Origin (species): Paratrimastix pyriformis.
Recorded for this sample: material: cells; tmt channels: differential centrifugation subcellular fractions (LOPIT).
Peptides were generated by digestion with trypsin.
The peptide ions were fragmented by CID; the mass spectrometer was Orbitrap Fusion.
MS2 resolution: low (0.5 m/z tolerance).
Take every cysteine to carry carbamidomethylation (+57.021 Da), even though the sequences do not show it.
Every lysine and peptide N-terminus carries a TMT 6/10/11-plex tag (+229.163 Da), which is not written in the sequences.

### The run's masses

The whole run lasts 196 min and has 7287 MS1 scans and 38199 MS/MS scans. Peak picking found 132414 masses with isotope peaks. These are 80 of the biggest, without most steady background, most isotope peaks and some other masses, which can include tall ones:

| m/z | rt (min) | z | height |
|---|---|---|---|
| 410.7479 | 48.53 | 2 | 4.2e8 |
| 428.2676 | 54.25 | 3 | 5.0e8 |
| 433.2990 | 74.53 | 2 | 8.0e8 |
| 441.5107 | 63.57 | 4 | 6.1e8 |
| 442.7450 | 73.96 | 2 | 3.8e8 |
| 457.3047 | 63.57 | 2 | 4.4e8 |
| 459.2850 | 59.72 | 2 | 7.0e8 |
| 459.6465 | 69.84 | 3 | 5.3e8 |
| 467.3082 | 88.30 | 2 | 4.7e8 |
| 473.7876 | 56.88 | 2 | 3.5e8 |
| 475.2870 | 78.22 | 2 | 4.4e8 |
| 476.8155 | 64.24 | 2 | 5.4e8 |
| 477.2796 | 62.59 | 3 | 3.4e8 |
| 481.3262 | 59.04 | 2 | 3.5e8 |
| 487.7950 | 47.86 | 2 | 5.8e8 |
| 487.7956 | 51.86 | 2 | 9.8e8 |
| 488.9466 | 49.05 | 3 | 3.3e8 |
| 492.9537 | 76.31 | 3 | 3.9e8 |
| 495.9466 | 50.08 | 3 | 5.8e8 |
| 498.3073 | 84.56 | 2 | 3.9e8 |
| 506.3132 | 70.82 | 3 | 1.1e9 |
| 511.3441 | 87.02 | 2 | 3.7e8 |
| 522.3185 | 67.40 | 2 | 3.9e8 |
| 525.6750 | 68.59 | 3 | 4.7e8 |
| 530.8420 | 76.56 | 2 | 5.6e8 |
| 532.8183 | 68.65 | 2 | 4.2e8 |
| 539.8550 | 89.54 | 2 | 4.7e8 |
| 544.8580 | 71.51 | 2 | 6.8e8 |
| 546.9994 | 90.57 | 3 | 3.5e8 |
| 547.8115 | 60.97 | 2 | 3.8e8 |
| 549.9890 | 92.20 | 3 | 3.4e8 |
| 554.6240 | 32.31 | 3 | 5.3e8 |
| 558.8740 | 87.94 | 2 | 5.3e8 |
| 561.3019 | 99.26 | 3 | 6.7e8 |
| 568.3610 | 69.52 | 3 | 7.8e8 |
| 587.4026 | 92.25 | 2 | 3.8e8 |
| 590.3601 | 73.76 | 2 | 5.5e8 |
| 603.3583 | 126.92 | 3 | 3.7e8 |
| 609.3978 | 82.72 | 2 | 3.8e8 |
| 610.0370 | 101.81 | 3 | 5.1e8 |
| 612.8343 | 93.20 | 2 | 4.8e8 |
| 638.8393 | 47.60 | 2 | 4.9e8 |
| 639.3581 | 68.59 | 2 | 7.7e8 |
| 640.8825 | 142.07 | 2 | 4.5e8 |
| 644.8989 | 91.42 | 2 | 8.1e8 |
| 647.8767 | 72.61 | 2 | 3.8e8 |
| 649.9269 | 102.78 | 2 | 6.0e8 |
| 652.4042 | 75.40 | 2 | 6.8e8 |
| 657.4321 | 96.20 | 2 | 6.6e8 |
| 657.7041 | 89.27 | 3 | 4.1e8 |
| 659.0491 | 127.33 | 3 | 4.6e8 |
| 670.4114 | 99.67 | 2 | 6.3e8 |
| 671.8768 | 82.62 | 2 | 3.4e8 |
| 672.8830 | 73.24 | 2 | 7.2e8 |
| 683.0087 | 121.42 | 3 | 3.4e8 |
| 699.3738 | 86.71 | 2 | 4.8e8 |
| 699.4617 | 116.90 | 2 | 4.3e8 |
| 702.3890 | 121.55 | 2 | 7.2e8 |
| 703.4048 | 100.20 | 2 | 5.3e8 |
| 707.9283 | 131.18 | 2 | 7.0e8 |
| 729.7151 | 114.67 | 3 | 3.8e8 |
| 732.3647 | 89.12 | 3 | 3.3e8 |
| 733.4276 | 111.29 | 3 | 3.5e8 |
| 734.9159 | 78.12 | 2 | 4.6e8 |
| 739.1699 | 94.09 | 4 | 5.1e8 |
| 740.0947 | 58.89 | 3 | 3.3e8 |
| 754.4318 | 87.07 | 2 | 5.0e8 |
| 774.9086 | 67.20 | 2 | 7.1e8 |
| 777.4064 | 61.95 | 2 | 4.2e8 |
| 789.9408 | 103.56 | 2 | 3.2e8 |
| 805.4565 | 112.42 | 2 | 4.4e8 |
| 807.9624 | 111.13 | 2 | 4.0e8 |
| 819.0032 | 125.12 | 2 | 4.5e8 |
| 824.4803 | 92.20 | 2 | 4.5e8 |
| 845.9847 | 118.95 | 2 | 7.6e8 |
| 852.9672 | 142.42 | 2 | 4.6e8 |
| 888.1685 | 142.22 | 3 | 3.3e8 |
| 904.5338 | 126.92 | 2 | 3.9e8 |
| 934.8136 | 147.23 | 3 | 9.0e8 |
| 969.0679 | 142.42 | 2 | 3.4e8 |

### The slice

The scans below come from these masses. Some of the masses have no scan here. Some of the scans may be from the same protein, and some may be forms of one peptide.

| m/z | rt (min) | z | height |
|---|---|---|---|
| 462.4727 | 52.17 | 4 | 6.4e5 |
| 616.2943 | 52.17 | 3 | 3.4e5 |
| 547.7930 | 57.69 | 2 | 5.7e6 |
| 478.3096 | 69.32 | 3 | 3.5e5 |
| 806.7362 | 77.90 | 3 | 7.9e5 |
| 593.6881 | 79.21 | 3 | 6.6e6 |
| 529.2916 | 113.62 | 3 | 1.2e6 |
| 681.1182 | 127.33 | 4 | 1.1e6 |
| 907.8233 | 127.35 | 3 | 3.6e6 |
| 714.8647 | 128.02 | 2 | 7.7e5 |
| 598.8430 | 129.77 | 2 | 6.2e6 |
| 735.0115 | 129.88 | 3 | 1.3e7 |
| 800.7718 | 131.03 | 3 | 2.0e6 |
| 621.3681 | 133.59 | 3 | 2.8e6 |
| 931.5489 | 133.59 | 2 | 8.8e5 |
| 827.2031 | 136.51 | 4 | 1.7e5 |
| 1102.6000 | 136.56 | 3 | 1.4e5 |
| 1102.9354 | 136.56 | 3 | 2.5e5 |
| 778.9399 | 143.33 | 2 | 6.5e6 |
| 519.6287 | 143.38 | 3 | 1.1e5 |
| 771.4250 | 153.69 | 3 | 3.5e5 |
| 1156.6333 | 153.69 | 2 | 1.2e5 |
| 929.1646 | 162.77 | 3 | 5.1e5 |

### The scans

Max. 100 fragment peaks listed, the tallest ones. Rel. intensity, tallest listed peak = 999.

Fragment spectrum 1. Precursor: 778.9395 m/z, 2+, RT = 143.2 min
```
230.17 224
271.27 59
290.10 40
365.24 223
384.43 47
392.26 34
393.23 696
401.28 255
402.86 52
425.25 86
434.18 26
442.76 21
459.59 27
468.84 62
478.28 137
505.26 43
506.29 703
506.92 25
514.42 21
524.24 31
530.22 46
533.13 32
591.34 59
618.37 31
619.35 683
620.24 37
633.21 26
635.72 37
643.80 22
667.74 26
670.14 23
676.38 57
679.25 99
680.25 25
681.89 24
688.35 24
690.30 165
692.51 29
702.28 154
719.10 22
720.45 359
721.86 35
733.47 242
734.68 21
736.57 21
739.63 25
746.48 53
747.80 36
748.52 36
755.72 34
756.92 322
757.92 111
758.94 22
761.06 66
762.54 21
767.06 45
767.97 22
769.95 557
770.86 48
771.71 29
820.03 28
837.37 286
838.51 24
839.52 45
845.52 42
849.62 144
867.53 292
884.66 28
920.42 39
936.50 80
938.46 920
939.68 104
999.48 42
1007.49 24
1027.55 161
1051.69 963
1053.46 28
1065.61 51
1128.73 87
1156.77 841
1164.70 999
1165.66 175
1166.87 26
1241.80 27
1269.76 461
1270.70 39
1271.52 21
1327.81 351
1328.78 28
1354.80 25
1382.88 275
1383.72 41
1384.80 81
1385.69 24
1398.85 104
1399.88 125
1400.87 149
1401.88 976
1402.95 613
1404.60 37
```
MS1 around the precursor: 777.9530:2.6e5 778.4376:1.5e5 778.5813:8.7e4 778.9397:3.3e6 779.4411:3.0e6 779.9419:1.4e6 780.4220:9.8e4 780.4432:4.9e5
Match: YLLTFCEILR
Chance of being right: 0.99
Protein: Eukaryotic translation initiation factor 3 subunit B (PAPYR_5684, A0ABQ8UJ95)
Interpreted peaks:
y(9): 1164.70
y(8): 1051.69
y(7): 938.46
b(7): 1156.77
b(2): 506.29
b(1): 393.23
b(3): 619.35
prec-H2O 2+: 769.95
b(8): 1269.76
b(4): 720.45
b(5): 867.53
y(6): 837.37
b(9): 1382.88
y(3): 401.28
a(1): 365.24
y(9) isotope: 1165.66
y(5): 690.30
b(6): 1027.55
b(4)-H2O: 702.28
b(5)-H2O: 849.62
a(2): 478.28
y(2)-NH3: 271.27
a(3): 591.34
y(4): 530.22
b(9) isotope: 1383.72
b(8) isotope: 1270.70
y(7)-H2O: 920.42
b(3) isotope: 620.24
a(4): 692.51
a(9): 1354.80
y(6) isotope: 838.51

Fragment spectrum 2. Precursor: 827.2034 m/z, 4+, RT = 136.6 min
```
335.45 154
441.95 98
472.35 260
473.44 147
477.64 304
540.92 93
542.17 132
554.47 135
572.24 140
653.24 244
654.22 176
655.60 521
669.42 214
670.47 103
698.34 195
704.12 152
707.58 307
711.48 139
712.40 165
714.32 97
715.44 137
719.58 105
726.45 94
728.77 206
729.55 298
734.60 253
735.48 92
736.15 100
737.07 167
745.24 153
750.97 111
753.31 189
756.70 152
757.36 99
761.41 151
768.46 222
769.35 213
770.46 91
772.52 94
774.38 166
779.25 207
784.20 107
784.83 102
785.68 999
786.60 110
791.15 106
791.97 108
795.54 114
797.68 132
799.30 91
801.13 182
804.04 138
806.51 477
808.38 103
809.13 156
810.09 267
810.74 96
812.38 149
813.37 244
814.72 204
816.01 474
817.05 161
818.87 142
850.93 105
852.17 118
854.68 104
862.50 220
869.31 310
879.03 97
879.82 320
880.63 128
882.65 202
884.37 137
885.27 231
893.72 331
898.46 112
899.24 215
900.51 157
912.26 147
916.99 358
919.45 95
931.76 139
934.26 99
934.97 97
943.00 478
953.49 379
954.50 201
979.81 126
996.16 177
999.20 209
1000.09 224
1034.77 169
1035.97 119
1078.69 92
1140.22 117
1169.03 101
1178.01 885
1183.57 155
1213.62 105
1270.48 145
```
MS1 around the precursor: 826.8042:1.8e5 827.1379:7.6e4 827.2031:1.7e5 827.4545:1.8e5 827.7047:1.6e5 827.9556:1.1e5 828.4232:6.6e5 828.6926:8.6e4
Match: INDPVNAPGMALVNTIPAHGIQTVTYTLR
Chance of being right: 0.90
Protein: O-Glycosyl hydrolase family 30 (PAPYR_7898, A0ABQ8UEG7)
Interpreted peaks:
y(14) 2+: 785.68
y(17) 2+: 943.00
b(7): 953.49
y(25) 3+: 879.82
b(15) 2+: 869.31
y(5): 653.24
b(5): 768.46
b(4): 669.42
y(18) 2+: 999.20
b(7) isotope: 954.50
y(19) 2+: 1034.77
b(3): 572.24
b(4) isotope: 670.47

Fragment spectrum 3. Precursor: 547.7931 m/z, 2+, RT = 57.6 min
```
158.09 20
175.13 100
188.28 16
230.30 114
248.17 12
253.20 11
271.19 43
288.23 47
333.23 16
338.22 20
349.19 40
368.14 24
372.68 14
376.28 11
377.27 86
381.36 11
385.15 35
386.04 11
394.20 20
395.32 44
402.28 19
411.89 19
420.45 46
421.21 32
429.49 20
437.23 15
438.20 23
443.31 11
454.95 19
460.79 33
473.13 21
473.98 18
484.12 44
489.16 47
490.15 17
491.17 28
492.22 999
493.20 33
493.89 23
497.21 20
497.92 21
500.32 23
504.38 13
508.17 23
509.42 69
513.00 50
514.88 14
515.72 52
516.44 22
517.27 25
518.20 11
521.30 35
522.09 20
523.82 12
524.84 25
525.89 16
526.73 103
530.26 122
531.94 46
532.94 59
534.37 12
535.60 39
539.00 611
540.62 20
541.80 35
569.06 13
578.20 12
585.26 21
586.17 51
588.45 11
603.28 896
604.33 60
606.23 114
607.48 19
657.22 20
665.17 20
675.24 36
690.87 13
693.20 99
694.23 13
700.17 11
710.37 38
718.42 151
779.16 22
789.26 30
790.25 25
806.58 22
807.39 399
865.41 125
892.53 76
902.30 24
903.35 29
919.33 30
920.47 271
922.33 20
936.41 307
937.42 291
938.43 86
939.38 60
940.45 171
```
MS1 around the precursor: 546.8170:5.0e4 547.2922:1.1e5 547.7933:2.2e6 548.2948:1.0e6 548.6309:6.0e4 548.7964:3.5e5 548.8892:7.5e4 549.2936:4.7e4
Match: FDNSNLR
Chance of being right: 0.95
Protein: Cholinephosphotransferase 1 (PAPYR_9998, A0ABQ8U6W6)
Interpreted peaks:
b(2): 492.22
y(5): 603.28
prec-H2O 2+: 539.00
b(5): 807.39
b(6): 920.47
y(6): 718.42
b(3): 606.23
y(1): 175.13
b(4): 693.20
b(1): 377.27
y(5) isotope: 604.33
y(2): 288.23
y(2)-NH3: 271.19
a(1): 349.19
b(4)-H2O: 675.24
b(2) isotope: 493.20
b(6)-NH3: 903.35
y(5)-H2O: 585.26
y(1)-NH3: 158.09
b(4) isotope: 694.23

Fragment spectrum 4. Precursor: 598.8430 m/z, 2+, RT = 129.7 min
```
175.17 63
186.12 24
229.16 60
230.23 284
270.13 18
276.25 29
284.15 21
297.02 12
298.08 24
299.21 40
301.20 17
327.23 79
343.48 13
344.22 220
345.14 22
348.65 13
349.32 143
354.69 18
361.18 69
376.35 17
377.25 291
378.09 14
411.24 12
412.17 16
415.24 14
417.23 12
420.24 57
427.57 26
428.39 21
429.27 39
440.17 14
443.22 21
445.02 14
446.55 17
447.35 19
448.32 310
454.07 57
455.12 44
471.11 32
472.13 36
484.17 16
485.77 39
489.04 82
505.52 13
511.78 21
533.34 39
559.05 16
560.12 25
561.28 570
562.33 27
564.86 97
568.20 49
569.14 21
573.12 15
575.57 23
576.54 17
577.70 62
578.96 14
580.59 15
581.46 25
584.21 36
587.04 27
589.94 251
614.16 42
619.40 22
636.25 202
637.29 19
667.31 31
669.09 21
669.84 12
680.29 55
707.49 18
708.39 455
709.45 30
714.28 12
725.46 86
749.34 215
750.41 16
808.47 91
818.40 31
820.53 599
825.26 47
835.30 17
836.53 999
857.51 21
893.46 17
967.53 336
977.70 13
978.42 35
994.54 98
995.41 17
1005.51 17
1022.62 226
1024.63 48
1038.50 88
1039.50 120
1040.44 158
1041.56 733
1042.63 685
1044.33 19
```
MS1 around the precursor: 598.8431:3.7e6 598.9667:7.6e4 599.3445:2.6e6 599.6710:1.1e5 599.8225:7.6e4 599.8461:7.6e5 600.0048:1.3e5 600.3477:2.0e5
Match: FALFQWR
Chance of being right: 0.99
Protein: Eukaryotic translation initiation factor 3 subunit B (PAPYR_5684, A0ABQ8UJ95)
Interpreted peaks:
b(5): 836.53
y(6): 820.53
b(3): 561.28
b(4): 708.39
b(2): 448.32
b(1): 377.25
prec-H2O 2+: 589.94
b(6): 1022.62
y(2)-NH3: 344.22
y(5): 749.34
y(4): 636.25
a(1): 349.32
a(6): 994.54
a(5): 808.47
y(3): 489.04
y(2): 361.18
y(1): 175.17
a(2): 420.24
a(3): 533.34
y(3)-NH3: 472.13
b(5)-H2O: 818.40
b(4) isotope: 709.45
b(3) isotope: 562.33
y(4) isotope: 637.29
y(5) isotope: 750.41
b(1) isotope: 378.09

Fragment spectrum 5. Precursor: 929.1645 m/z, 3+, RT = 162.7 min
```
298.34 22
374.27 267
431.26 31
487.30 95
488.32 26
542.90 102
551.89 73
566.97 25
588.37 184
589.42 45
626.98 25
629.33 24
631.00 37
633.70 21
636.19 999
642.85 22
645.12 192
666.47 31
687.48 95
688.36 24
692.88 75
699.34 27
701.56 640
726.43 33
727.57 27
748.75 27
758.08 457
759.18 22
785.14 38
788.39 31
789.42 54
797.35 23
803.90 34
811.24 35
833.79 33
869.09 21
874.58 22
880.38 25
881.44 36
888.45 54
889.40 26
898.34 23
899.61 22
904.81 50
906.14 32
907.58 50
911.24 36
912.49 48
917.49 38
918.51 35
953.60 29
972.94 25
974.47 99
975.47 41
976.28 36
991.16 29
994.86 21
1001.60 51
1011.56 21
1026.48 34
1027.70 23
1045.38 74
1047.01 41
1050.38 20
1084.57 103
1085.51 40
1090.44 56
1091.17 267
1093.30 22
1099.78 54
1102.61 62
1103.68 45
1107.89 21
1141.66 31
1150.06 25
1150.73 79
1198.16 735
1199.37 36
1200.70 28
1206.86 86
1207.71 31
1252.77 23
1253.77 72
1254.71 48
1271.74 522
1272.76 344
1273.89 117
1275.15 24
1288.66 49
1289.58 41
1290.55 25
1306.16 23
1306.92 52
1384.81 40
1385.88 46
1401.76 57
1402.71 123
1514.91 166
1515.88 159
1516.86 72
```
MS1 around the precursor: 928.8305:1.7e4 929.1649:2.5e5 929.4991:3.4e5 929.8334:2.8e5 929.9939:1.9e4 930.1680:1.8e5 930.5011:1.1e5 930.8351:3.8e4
Match: SNPTCVLTWLLPEAGETVTIQAR
Chance of being right: 0.99
Protein: PH domain-containing protein (PAPYR_9573, A0ABQ8UC73)
Interpreted peaks:
y(12) 2+: 636.19
b(10) 2+: 701.56
y(12): 1271.74
b(11) 2+: 758.08
y(12) isotope: 1272.76
y(3): 374.27
b(9) 2+: 645.12
y(5): 588.37
b(11): 1514.91
b(11) isotope: 1515.88
b(8)-H2O: 1084.57
y(9): 974.47
y(6): 687.48
y(4): 487.30
b(20) 2+: 1206.86
y(13) 2+: 692.88
b(8): 1102.61
b(10): 1401.76
b(6): 888.45
b(5): 789.42
b(7): 1001.60
b(9): 1288.66
y(5) isotope: 589.42
b(8) isotope: 1103.68
y(9) isotope: 975.47
b(9) isotope: 1289.58
y(13): 1384.81
b(8)-H2O isotope: 1085.51
y(8): 917.49
b(2): 431.26
y(4) isotope: 488.32
b(6) isotope: 889.40
b(4): 629.33
y(6) isotope: 688.36

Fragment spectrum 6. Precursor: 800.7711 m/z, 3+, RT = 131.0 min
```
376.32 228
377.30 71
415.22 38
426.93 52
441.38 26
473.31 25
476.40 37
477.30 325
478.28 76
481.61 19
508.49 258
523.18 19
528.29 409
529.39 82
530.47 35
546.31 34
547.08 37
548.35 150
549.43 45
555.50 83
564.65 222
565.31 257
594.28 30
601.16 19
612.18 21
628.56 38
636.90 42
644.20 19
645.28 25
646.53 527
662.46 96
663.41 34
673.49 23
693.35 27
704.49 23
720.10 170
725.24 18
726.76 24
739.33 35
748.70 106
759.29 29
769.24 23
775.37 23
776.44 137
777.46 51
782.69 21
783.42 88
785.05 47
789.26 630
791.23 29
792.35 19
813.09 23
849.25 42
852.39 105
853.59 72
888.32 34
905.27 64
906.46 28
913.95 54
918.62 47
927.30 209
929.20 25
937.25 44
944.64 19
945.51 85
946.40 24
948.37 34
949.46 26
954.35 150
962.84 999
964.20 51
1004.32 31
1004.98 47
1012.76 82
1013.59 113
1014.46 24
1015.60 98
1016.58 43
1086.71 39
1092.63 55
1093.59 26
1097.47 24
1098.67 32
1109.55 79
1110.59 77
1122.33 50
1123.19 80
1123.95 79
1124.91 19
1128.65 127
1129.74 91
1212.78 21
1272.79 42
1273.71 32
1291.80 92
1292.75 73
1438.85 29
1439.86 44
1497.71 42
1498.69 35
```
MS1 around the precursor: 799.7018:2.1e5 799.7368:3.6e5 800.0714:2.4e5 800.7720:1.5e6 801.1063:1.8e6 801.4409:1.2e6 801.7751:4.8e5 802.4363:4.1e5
Match: NAIPGGIYLYFGENNATK
Chance of being right: 0.99
Protein: Eukaryotic translation initiation factor 3 subunit B (PAPYR_5684, A0ABQ8UJ95)
Interpreted peaks:
b(16) 2+: 962.84
b(10) 2+: 646.53
b(3): 528.29
y(2): 477.30
b(8) 2+: 508.49
b(9) 2+: 565.31
y(1): 376.32
b(15) 2+: 927.30
b(11) 2+: 720.10
y(3): 548.35
y(5): 776.44
b(9): 1128.65
b(12) 2+: 748.70
b(7): 852.39
b(8): 1015.60
y(4): 662.46
b(10): 1291.80
b(9) isotope: 1129.74
y(7)-NH3: 945.51
y(8) 2+: 555.50
b(3) isotope: 529.39
y(8): 1109.55
y(2) isotope: 478.28
b(10) isotope: 1292.75
y(1) isotope: 377.30
y(5) isotope: 777.46
y(3) isotope: 549.43
b(8) isotope: 1016.58
y(9) 2+: 636.90
b(2): 415.22
y(4) isotope: 663.41
b(11): 1438.85
y(10) 2+: 693.35
y(7)-NH3 isotope: 946.40

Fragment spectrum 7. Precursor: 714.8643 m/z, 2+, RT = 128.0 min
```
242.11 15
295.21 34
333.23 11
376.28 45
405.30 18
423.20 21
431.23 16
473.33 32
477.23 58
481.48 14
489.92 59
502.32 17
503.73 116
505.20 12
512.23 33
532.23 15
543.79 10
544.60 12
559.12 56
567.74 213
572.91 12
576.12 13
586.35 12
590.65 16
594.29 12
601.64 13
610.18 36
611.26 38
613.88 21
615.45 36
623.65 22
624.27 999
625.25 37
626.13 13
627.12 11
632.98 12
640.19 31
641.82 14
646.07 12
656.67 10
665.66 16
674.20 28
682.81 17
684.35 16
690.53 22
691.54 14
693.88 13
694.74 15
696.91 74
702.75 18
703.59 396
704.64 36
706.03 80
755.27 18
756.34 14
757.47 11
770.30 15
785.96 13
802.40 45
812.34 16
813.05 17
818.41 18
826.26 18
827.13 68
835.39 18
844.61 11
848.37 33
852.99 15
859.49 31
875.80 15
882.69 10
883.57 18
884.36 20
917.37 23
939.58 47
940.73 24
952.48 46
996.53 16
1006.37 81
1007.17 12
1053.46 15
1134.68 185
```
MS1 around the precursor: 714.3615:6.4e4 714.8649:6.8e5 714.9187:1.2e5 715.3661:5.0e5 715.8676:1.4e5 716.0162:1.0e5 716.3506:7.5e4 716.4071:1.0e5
Match: ESLDQGFQIY
Chance of being right: 0.80
Also possible: other - 0.20
Protein: Eukaryotic translation initiation factor 3 subunit B (PAPYR_5684, A0ABQ8UJ95), if the peptide is right
Interpreted peaks:
b(8): 1134.68
b(7): 1006.37
prec-H2O 2+: 706.03
b(3): 559.12
b(5): 802.40
y(5)-NH3: 610.18
y(2): 295.21
b(6): 859.49
b(4): 674.20
y(3): 423.20

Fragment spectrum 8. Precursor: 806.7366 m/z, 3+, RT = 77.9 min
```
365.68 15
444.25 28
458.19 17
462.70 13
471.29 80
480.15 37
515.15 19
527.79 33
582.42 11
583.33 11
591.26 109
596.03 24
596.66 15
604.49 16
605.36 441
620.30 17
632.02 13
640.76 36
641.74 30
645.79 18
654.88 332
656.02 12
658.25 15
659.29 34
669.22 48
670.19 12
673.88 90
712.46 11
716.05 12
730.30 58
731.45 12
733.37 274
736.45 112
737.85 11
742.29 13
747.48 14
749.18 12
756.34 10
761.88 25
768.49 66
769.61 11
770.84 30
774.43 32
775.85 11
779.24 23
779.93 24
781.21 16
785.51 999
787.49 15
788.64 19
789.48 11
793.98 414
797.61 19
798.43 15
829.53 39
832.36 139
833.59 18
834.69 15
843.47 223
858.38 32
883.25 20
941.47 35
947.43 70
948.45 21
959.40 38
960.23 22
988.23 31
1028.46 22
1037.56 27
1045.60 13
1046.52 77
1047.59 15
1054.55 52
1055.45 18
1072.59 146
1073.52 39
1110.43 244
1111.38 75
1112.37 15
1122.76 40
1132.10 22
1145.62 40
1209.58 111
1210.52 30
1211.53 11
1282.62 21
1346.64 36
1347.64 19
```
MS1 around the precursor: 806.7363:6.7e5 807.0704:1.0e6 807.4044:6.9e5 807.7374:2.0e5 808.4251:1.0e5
Match: VDSQAQTLHVYDVPAM[Oxidation]NER
Chance of being right: 0.99
Protein: Eukaryotic translation initiation factor 3 subunit B (PAPYR_5684, A0ABQ8UJ95)
Interpreted peaks:
y(10) 2+ or b(9) 2+: 605.36
b(12) 2+: 793.98
b(10) 2+: 654.88
y(6): 733.37
y(9): 1110.43
b(13) 2+: 843.47
b(8): 1072.59
y(7): 832.36
b(11) 2+: 736.45
y(10): 1209.58
y(11) 2+: 673.88
y(9) isotope: 1111.38
y(8): 947.43
b(8)-H2O: 1054.55
b(18) 2+: 1122.76
b(8) isotope: 1073.52
b(7): 959.40
y(11): 1346.64
b(7)-H2O: 941.47
b(4): 659.29
b(6): 858.38
y(10) isotope: 1210.52
b(2): 444.25
b(7) isotope: 960.23
y(8) isotope: 948.45
y(11) isotope: 1347.64
b(8)-H2O isotope: 1055.45

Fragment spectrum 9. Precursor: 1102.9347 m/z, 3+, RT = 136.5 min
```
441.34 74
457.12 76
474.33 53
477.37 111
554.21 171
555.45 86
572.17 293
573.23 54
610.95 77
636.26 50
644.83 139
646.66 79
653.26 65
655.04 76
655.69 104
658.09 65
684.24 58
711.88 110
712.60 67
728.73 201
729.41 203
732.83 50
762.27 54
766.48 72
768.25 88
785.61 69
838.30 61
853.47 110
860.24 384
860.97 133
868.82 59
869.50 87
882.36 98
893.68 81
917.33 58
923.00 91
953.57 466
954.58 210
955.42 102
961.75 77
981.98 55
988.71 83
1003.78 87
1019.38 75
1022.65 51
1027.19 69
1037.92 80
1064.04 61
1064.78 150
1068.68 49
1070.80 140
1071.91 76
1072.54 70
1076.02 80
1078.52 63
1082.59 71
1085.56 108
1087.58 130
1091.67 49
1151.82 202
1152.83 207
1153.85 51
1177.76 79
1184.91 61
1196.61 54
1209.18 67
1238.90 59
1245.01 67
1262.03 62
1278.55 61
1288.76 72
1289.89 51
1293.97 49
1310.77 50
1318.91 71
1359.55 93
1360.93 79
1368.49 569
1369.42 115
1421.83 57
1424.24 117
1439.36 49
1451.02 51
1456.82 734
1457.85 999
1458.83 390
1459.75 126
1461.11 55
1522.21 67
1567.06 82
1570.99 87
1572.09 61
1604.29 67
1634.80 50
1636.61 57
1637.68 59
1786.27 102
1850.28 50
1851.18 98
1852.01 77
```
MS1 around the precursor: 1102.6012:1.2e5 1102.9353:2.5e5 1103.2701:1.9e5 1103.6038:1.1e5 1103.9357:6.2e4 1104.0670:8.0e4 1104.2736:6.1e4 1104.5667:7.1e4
Match: INDPVNAPGMALVN[Deamidated]TIPAHGIQTVTYTLR
Chance of being right: 0.80
Also possible: other - 0.20
Protein: O-Glycosyl hydrolase family 30 (PAPYR_7898, A0ABQ8UEG7), if the peptide is right
Interpreted peaks:
y(13): 1456.82
y(26) 2+: 1368.49
b(7): 953.57
b(15)-H2O 2+: 860.24
b(7) isotope: 954.58
y(10): 1151.82
y(11) 2+: 644.83
b(7) 2+: 477.37
b(12) 2+: 711.88
y(7): 853.47
b(15) 2+: 869.50
b(28) 2+: 1567.06
y(16) 2+: 893.68
y(22) 2+: 1177.76
y(11): 1288.76
b(19) 2+: 1078.52
y(11) isotope: 1289.89
a(8): 1022.65
y(25)-H2O 2+: 1310.77

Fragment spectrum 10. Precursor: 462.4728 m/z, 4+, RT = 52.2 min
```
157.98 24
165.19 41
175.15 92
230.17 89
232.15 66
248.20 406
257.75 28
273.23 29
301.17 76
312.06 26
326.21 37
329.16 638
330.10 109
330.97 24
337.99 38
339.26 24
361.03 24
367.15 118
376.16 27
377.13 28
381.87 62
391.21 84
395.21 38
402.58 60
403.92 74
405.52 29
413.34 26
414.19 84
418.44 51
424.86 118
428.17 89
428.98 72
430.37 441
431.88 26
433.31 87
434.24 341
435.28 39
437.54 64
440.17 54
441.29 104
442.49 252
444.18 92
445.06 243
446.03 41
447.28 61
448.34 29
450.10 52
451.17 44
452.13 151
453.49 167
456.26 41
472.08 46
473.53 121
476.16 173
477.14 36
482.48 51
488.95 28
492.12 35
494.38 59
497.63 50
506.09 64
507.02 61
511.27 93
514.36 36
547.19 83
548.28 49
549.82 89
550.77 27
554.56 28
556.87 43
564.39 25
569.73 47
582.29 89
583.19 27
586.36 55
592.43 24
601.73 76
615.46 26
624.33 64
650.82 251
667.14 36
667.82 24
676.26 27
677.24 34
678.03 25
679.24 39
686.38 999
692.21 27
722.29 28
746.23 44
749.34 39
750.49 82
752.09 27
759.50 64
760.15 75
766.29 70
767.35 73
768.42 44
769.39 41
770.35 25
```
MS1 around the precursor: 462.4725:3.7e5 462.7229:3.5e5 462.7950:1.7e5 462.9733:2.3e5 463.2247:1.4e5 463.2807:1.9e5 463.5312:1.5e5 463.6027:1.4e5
Match: HFMTHQCEAFPGR
Chance of being right: 0.99
Protein: tRNA pseudouridine synthase A (PAPYR_9914, A0ABQ8U9Z4)
Interpreted peaks:
b(9) 2+: 686.38
y(3): 329.16
b(8) 3+: 434.24
b(5) 2+: 442.49
b(8) 2+: 650.82
y(4): 476.16
b(1): 367.15
y(1): 175.15
y(5): 547.19
y(2): 232.15
y(4) isotope: 477.14
y(6): 676.26

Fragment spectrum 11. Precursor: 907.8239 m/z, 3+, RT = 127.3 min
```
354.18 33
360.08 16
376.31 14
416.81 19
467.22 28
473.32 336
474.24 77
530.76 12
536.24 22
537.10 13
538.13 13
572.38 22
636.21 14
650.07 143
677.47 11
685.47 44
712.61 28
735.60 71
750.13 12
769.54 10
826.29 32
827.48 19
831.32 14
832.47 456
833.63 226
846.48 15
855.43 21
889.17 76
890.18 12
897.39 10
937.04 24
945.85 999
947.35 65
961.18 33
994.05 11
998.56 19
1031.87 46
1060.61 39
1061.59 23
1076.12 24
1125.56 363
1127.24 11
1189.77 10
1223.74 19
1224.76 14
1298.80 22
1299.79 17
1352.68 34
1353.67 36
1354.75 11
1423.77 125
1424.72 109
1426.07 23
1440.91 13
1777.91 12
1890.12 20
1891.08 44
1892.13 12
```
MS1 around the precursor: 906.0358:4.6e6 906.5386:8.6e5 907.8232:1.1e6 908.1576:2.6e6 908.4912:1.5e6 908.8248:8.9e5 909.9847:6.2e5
Match: AYGDVPEVYEAPQQLPYVPK
Chance of being right: 0.99
Protein: Eukaryotic translation initiation factor 3 subunit B (PAPYR_5684, A0ABQ8UJ95)
Interpreted peaks:
y(5) or b(6): 832.47
b(18) 2+: 1125.56
y(2): 473.32
y(9) 2+: 650.07
b(11): 1423.77
b(11) isotope: 1424.72
y(2) isotope: 474.24
b(14) 2+: 889.17
y(10) 2+: 685.47
b(8): 1060.61
b(10): 1352.68
b(11) 2+: 712.61
b(8) isotope: 1061.59
y(3): 572.38
y(9): 1298.80
y(9) isotope: 1299.79

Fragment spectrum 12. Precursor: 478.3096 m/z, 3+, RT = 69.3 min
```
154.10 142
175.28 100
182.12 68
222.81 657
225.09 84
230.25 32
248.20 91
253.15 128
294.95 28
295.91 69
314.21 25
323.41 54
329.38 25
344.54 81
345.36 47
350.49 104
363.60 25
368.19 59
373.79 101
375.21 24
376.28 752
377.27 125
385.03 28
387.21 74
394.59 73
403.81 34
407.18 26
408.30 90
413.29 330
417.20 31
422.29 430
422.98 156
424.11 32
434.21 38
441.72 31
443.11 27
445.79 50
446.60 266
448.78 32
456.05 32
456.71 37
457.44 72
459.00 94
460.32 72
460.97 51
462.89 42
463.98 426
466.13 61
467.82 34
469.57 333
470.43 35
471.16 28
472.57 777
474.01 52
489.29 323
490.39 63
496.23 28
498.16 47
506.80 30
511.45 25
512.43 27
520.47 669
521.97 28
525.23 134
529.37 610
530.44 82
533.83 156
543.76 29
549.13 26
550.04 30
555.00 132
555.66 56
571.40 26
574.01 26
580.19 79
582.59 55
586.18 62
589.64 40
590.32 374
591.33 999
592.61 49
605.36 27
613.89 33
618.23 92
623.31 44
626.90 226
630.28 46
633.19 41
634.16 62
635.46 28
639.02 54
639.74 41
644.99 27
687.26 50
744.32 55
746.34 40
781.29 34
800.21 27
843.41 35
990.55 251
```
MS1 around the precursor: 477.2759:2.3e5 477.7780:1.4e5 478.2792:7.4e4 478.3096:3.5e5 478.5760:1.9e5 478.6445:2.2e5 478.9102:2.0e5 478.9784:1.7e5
Match: unidentified

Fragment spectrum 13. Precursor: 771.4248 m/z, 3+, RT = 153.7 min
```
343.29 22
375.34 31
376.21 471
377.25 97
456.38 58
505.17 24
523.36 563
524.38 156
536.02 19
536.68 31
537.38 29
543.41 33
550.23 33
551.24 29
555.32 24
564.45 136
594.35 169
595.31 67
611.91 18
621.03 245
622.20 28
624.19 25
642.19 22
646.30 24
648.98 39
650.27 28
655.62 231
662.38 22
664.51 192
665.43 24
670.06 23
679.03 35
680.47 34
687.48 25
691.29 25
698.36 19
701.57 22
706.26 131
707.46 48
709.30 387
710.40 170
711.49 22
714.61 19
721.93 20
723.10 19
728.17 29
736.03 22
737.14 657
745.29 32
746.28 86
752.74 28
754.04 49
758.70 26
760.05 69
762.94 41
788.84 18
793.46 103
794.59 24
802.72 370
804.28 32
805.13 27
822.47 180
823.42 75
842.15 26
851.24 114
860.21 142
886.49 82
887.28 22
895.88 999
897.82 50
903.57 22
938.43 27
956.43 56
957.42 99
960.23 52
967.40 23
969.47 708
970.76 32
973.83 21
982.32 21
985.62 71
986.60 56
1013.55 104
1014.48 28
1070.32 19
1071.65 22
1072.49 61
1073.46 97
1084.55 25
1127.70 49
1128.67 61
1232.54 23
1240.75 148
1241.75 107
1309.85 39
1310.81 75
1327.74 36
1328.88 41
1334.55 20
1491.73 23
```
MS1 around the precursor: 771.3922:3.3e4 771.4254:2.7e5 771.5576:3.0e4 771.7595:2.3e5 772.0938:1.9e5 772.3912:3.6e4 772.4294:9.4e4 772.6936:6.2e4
Match: LLSYSYGGGLSYLDAFK
Chance of being right: 0.99
Protein: PH domain-containing protein (PAPYR_9573, A0ABQ8UC73)
Interpreted peaks:
b(15) 2+: 895.88
b(16) 2+: 969.47
b(12)-H2O 2+: 737.14
y(2): 523.36
y(1): 376.21
y(4): 709.30
b(13) 2+: 802.72
b(10) 2+: 621.03
b(11)-H2O 2+: 655.62
b(11) 2+: 664.51
y(5): 822.47
y(4) isotope: 710.40
y(3): 594.35
y(2) isotope: 524.38
b(10): 1240.75
b(14) 2+: 860.21
b(9) 2+: 564.45
b(10) isotope: 1241.75
b(7): 1013.55
b(5): 793.46
y(1) isotope: 377.25
b(12) 2+: 746.28
b(15)-H2O 2+: 886.49
y(5) isotope: 823.42
y(3) isotope: 595.31
y(7): 1072.49
b(2): 456.38
b(6): 956.43
b(9): 1127.70
b(11): 1327.74
y(11) 2+: 679.03
b(3): 543.41
b(7) isotope: 1014.48
b(5) isotope: 794.59
b(1): 343.29

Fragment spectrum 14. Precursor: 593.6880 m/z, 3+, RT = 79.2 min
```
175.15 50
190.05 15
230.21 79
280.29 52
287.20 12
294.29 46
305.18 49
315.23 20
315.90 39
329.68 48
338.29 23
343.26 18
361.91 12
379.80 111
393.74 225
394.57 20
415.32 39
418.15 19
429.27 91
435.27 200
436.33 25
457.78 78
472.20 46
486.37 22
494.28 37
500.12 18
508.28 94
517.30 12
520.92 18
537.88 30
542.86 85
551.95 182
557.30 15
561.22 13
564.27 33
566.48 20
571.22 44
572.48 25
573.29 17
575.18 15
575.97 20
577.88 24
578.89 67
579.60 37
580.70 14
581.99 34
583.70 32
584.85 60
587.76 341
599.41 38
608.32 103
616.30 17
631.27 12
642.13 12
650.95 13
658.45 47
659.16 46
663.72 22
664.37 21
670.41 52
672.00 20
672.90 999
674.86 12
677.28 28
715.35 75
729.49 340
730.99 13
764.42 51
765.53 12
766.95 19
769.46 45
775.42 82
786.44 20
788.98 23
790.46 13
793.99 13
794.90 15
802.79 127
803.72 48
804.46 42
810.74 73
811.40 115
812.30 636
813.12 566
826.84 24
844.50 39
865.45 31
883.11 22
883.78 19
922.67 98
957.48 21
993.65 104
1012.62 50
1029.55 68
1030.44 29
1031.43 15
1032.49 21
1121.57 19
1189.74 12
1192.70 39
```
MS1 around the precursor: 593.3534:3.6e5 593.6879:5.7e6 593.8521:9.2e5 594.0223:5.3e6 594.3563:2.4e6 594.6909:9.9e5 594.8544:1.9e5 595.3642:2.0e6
Match: KAQAGTSLEIFR
Chance of being right: 0.99
Protein: Eukaryotic translation initiation factor 3 subunit B (PAPYR_5684, A0ABQ8UJ95)
Interpreted peaks:
b(9) 2+: 672.90
b(10) 2+: 729.49
b(3) 2+: 393.74
y(3): 435.27
b(7) 2+: 551.95
b(11) 2+: 802.79
y(9): 993.65
b(8) 2+: 608.32
y(8): 922.67
b(6) 2+: 508.28
b(4) 2+: 429.27
b(7)-H2O 2+: 542.86
y(6): 764.42
y(1): 175.15
b(2): 658.45
y(11): 1192.70
y(7): 865.45
y(3) isotope: 436.33
y(6) isotope: 765.53

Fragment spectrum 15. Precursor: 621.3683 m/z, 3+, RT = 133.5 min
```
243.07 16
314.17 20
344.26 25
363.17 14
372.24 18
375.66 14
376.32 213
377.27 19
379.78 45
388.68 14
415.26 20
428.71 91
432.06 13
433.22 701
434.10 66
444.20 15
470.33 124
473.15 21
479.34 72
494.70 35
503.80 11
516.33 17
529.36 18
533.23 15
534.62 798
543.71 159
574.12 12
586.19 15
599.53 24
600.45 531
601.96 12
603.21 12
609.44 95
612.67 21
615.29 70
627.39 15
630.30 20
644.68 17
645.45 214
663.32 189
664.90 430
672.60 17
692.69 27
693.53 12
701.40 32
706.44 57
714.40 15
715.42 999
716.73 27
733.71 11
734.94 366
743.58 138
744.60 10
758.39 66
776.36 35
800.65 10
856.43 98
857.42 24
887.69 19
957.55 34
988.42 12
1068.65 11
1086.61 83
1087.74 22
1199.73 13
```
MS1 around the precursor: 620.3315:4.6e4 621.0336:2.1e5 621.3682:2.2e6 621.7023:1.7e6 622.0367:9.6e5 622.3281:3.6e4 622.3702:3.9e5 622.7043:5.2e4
Match: EAVTIITELETGK
Chance of being right: 0.99
Protein: Eukaryotic translation initiation factor 3 subunit B (PAPYR_5684, A0ABQ8UJ95)
Interpreted peaks:
b(11) 2+: 715.42
y(3) or b(8)-H2O 2+: 534.62
y(2): 433.22
b(9) 2+: 600.45
b(10) 2+: 664.90
b(12)-H2O 2+: 734.94
y(4)-H2O: 645.45
y(1): 376.32
y(4): 663.32
b(8) 2+: 543.71
b(5) or y(12)-H2O 2+: 743.58
b(7)-H2O 2+: 470.33
b(6): 856.43
b(6) 2+: 428.71
b(8): 1086.61
b(7) 2+: 479.34
y(2) isotope: 434.10
y(5)-H2O: 758.39
b(11)-H2O 2+: 706.44
y(5): 776.36
y(7)-H2O 2+: 494.70
b(7): 957.55
y(11) 2+: 716.73
b(6) isotope: 857.42
b(8) isotope: 1087.74
y(2)-H2O: 415.26
y(1) isotope: 377.27

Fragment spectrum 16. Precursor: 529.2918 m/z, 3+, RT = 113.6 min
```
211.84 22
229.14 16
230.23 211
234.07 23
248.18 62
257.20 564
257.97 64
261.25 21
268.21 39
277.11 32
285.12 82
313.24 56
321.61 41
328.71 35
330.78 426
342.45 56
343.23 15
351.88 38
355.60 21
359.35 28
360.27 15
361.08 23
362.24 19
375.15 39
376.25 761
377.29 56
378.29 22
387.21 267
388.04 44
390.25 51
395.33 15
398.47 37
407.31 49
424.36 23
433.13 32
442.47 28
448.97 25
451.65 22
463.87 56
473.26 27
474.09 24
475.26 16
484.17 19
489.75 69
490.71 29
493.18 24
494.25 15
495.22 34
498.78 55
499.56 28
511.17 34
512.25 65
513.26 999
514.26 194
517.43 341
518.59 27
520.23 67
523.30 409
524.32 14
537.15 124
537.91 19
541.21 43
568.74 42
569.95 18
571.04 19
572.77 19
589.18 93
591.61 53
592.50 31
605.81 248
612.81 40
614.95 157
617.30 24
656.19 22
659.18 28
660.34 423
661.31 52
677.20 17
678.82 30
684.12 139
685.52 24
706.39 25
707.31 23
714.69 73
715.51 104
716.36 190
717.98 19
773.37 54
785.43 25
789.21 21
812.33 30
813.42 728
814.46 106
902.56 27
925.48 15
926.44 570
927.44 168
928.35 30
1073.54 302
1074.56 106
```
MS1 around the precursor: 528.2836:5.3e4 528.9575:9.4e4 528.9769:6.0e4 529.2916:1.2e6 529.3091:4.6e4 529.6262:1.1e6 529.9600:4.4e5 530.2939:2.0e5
Match: CFFEIFHK
Chance of being right: 0.99
Protein: tRNA pseudouridine synthase A (PAPYR_9914, A0ABQ8U9Z4)
Interpreted peaks:
y(2): 513.26
y(1): 376.25
b(4): 813.42
b(5): 926.44
y(2) 2+: 257.20
y(3) 2+: 330.78
y(3): 660.34
prec-H2O 3+: 523.30
b(6): 1073.54
y(4) 2+: 387.21
b(7) 2+: 605.81
y(2) isotope: 514.26
b(5) isotope: 927.44
b(2) or b(6) 2+: 537.15
b(4) isotope: 814.46
b(6) isotope: 1074.56
y(1) isotope: 377.29
y(4): 773.37
y(3) isotope: 661.31
b(1): 390.25
y(5): 902.56

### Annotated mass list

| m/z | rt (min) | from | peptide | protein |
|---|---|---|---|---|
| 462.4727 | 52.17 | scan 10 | HFMTHQCEAFPGR | tRNA pseudouridine synthase A (A0ABQ8U9Z4) |
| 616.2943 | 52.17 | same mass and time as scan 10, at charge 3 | HFMTHQCEAFPGR | tRNA pseudouridine synthase A (A0ABQ8U9Z4) |
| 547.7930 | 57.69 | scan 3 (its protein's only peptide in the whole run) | FDNSNLR | Cholinephosphotransferase 1 (A0ABQ8U6W6) (rests on one peptide) |
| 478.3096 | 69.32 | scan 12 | not assigned | - |
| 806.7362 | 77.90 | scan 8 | VDSQAQTLHVYDVPAM[Oxidation]NER | Eukaryotic translation initiation factor 3 subunit B (A0ABQ8UJ95) |
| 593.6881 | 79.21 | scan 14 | KAQAGTSLEIFR | Eukaryotic translation initiation factor 3 subunit B (A0ABQ8UJ95) |
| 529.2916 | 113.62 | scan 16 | CFFEIFHK | tRNA pseudouridine synthase A (A0ABQ8U9Z4) |
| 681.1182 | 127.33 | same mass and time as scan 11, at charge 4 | AYGDVPEVYEAPQQLPYVPK | Eukaryotic translation initiation factor 3 subunit B (A0ABQ8UJ95) |
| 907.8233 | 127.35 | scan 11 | AYGDVPEVYEAPQQLPYVPK | Eukaryotic translation initiation factor 3 subunit B (A0ABQ8UJ95) |
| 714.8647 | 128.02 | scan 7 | ESLDQGFQIY (uncertain) | Eukaryotic translation initiation factor 3 subunit B (A0ABQ8UJ95), if the peptide is right |
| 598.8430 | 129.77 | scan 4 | FALFQWR | Eukaryotic translation initiation factor 3 subunit B (A0ABQ8UJ95) |
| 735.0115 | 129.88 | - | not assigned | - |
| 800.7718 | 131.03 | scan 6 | NAIPGGIYLYFGENNATK | Eukaryotic translation initiation factor 3 subunit B (A0ABQ8UJ95) |
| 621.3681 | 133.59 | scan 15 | EAVTIITELETGK | Eukaryotic translation initiation factor 3 subunit B (A0ABQ8UJ95) |
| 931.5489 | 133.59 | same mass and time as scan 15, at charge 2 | EAVTIITELETGK | Eukaryotic translation initiation factor 3 subunit B (A0ABQ8UJ95) |
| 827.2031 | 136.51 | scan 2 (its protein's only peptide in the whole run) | INDPVNAPGMALVNTIPAHGIQTVTYTLR | O-Glycosyl hydrolase family 30 (A0ABQ8UEG7) (rests on one peptide) |
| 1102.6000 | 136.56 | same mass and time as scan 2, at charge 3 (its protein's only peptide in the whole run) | INDPVNAPGMALVNTIPAHGIQTVTYTLR | O-Glycosyl hydrolase family 30 (A0ABQ8UEG7) (rests on one peptide) |
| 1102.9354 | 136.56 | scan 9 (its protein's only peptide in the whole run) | INDPVNAPGMALVN[Deamidated]TIPAHGIQTVTYTLR (uncertain) | O-Glycosyl hydrolase family 30 (A0ABQ8UEG7), if the peptide is right (rests on one peptide) |
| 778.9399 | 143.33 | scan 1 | YLLTFCEILR | Eukaryotic translation initiation factor 3 subunit B (A0ABQ8UJ95) |
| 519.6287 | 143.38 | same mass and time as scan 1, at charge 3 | YLLTFCEILR | Eukaryotic translation initiation factor 3 subunit B (A0ABQ8UJ95) |
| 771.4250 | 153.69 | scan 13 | LLSYSYGGGLSYLDAFK | PH domain-containing protein (A0ABQ8UC73) |
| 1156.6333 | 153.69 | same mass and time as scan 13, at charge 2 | LLSYSYGGGLSYLDAFK | PH domain-containing protein (A0ABQ8UC73) |
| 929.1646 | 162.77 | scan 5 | SNPTCVLTWLLPEAGETVTIQAR | PH domain-containing protein (A0ABQ8UC73) |

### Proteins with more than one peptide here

- Scans 1, 4, 6, 8, 11, 14 and 15: 7 peptides of Eukaryotic translation initiation factor 3 subunit B (PAPYR_5684, A0ABQ8UJ95). These scans cover residues 63-80, 121-140, 236-245, 253-265, 335-353, 429-440 and 588-594 of its 745 residues. Scan 7 may belong here too.
- Scans 5 and 13: 2 peptides of PH domain-containing protein (PAPYR_9573, A0ABQ8UC73). These scans cover residues 1245-1267 and 1381-1397 of its 1641 residues.
- Scans 10 and 16: 2 peptides of tRNA pseudouridine synthase A (PAPYR_9914, A0ABQ8U9Z4). These scans cover residues 471-478 and 519-531 of its 573 residues.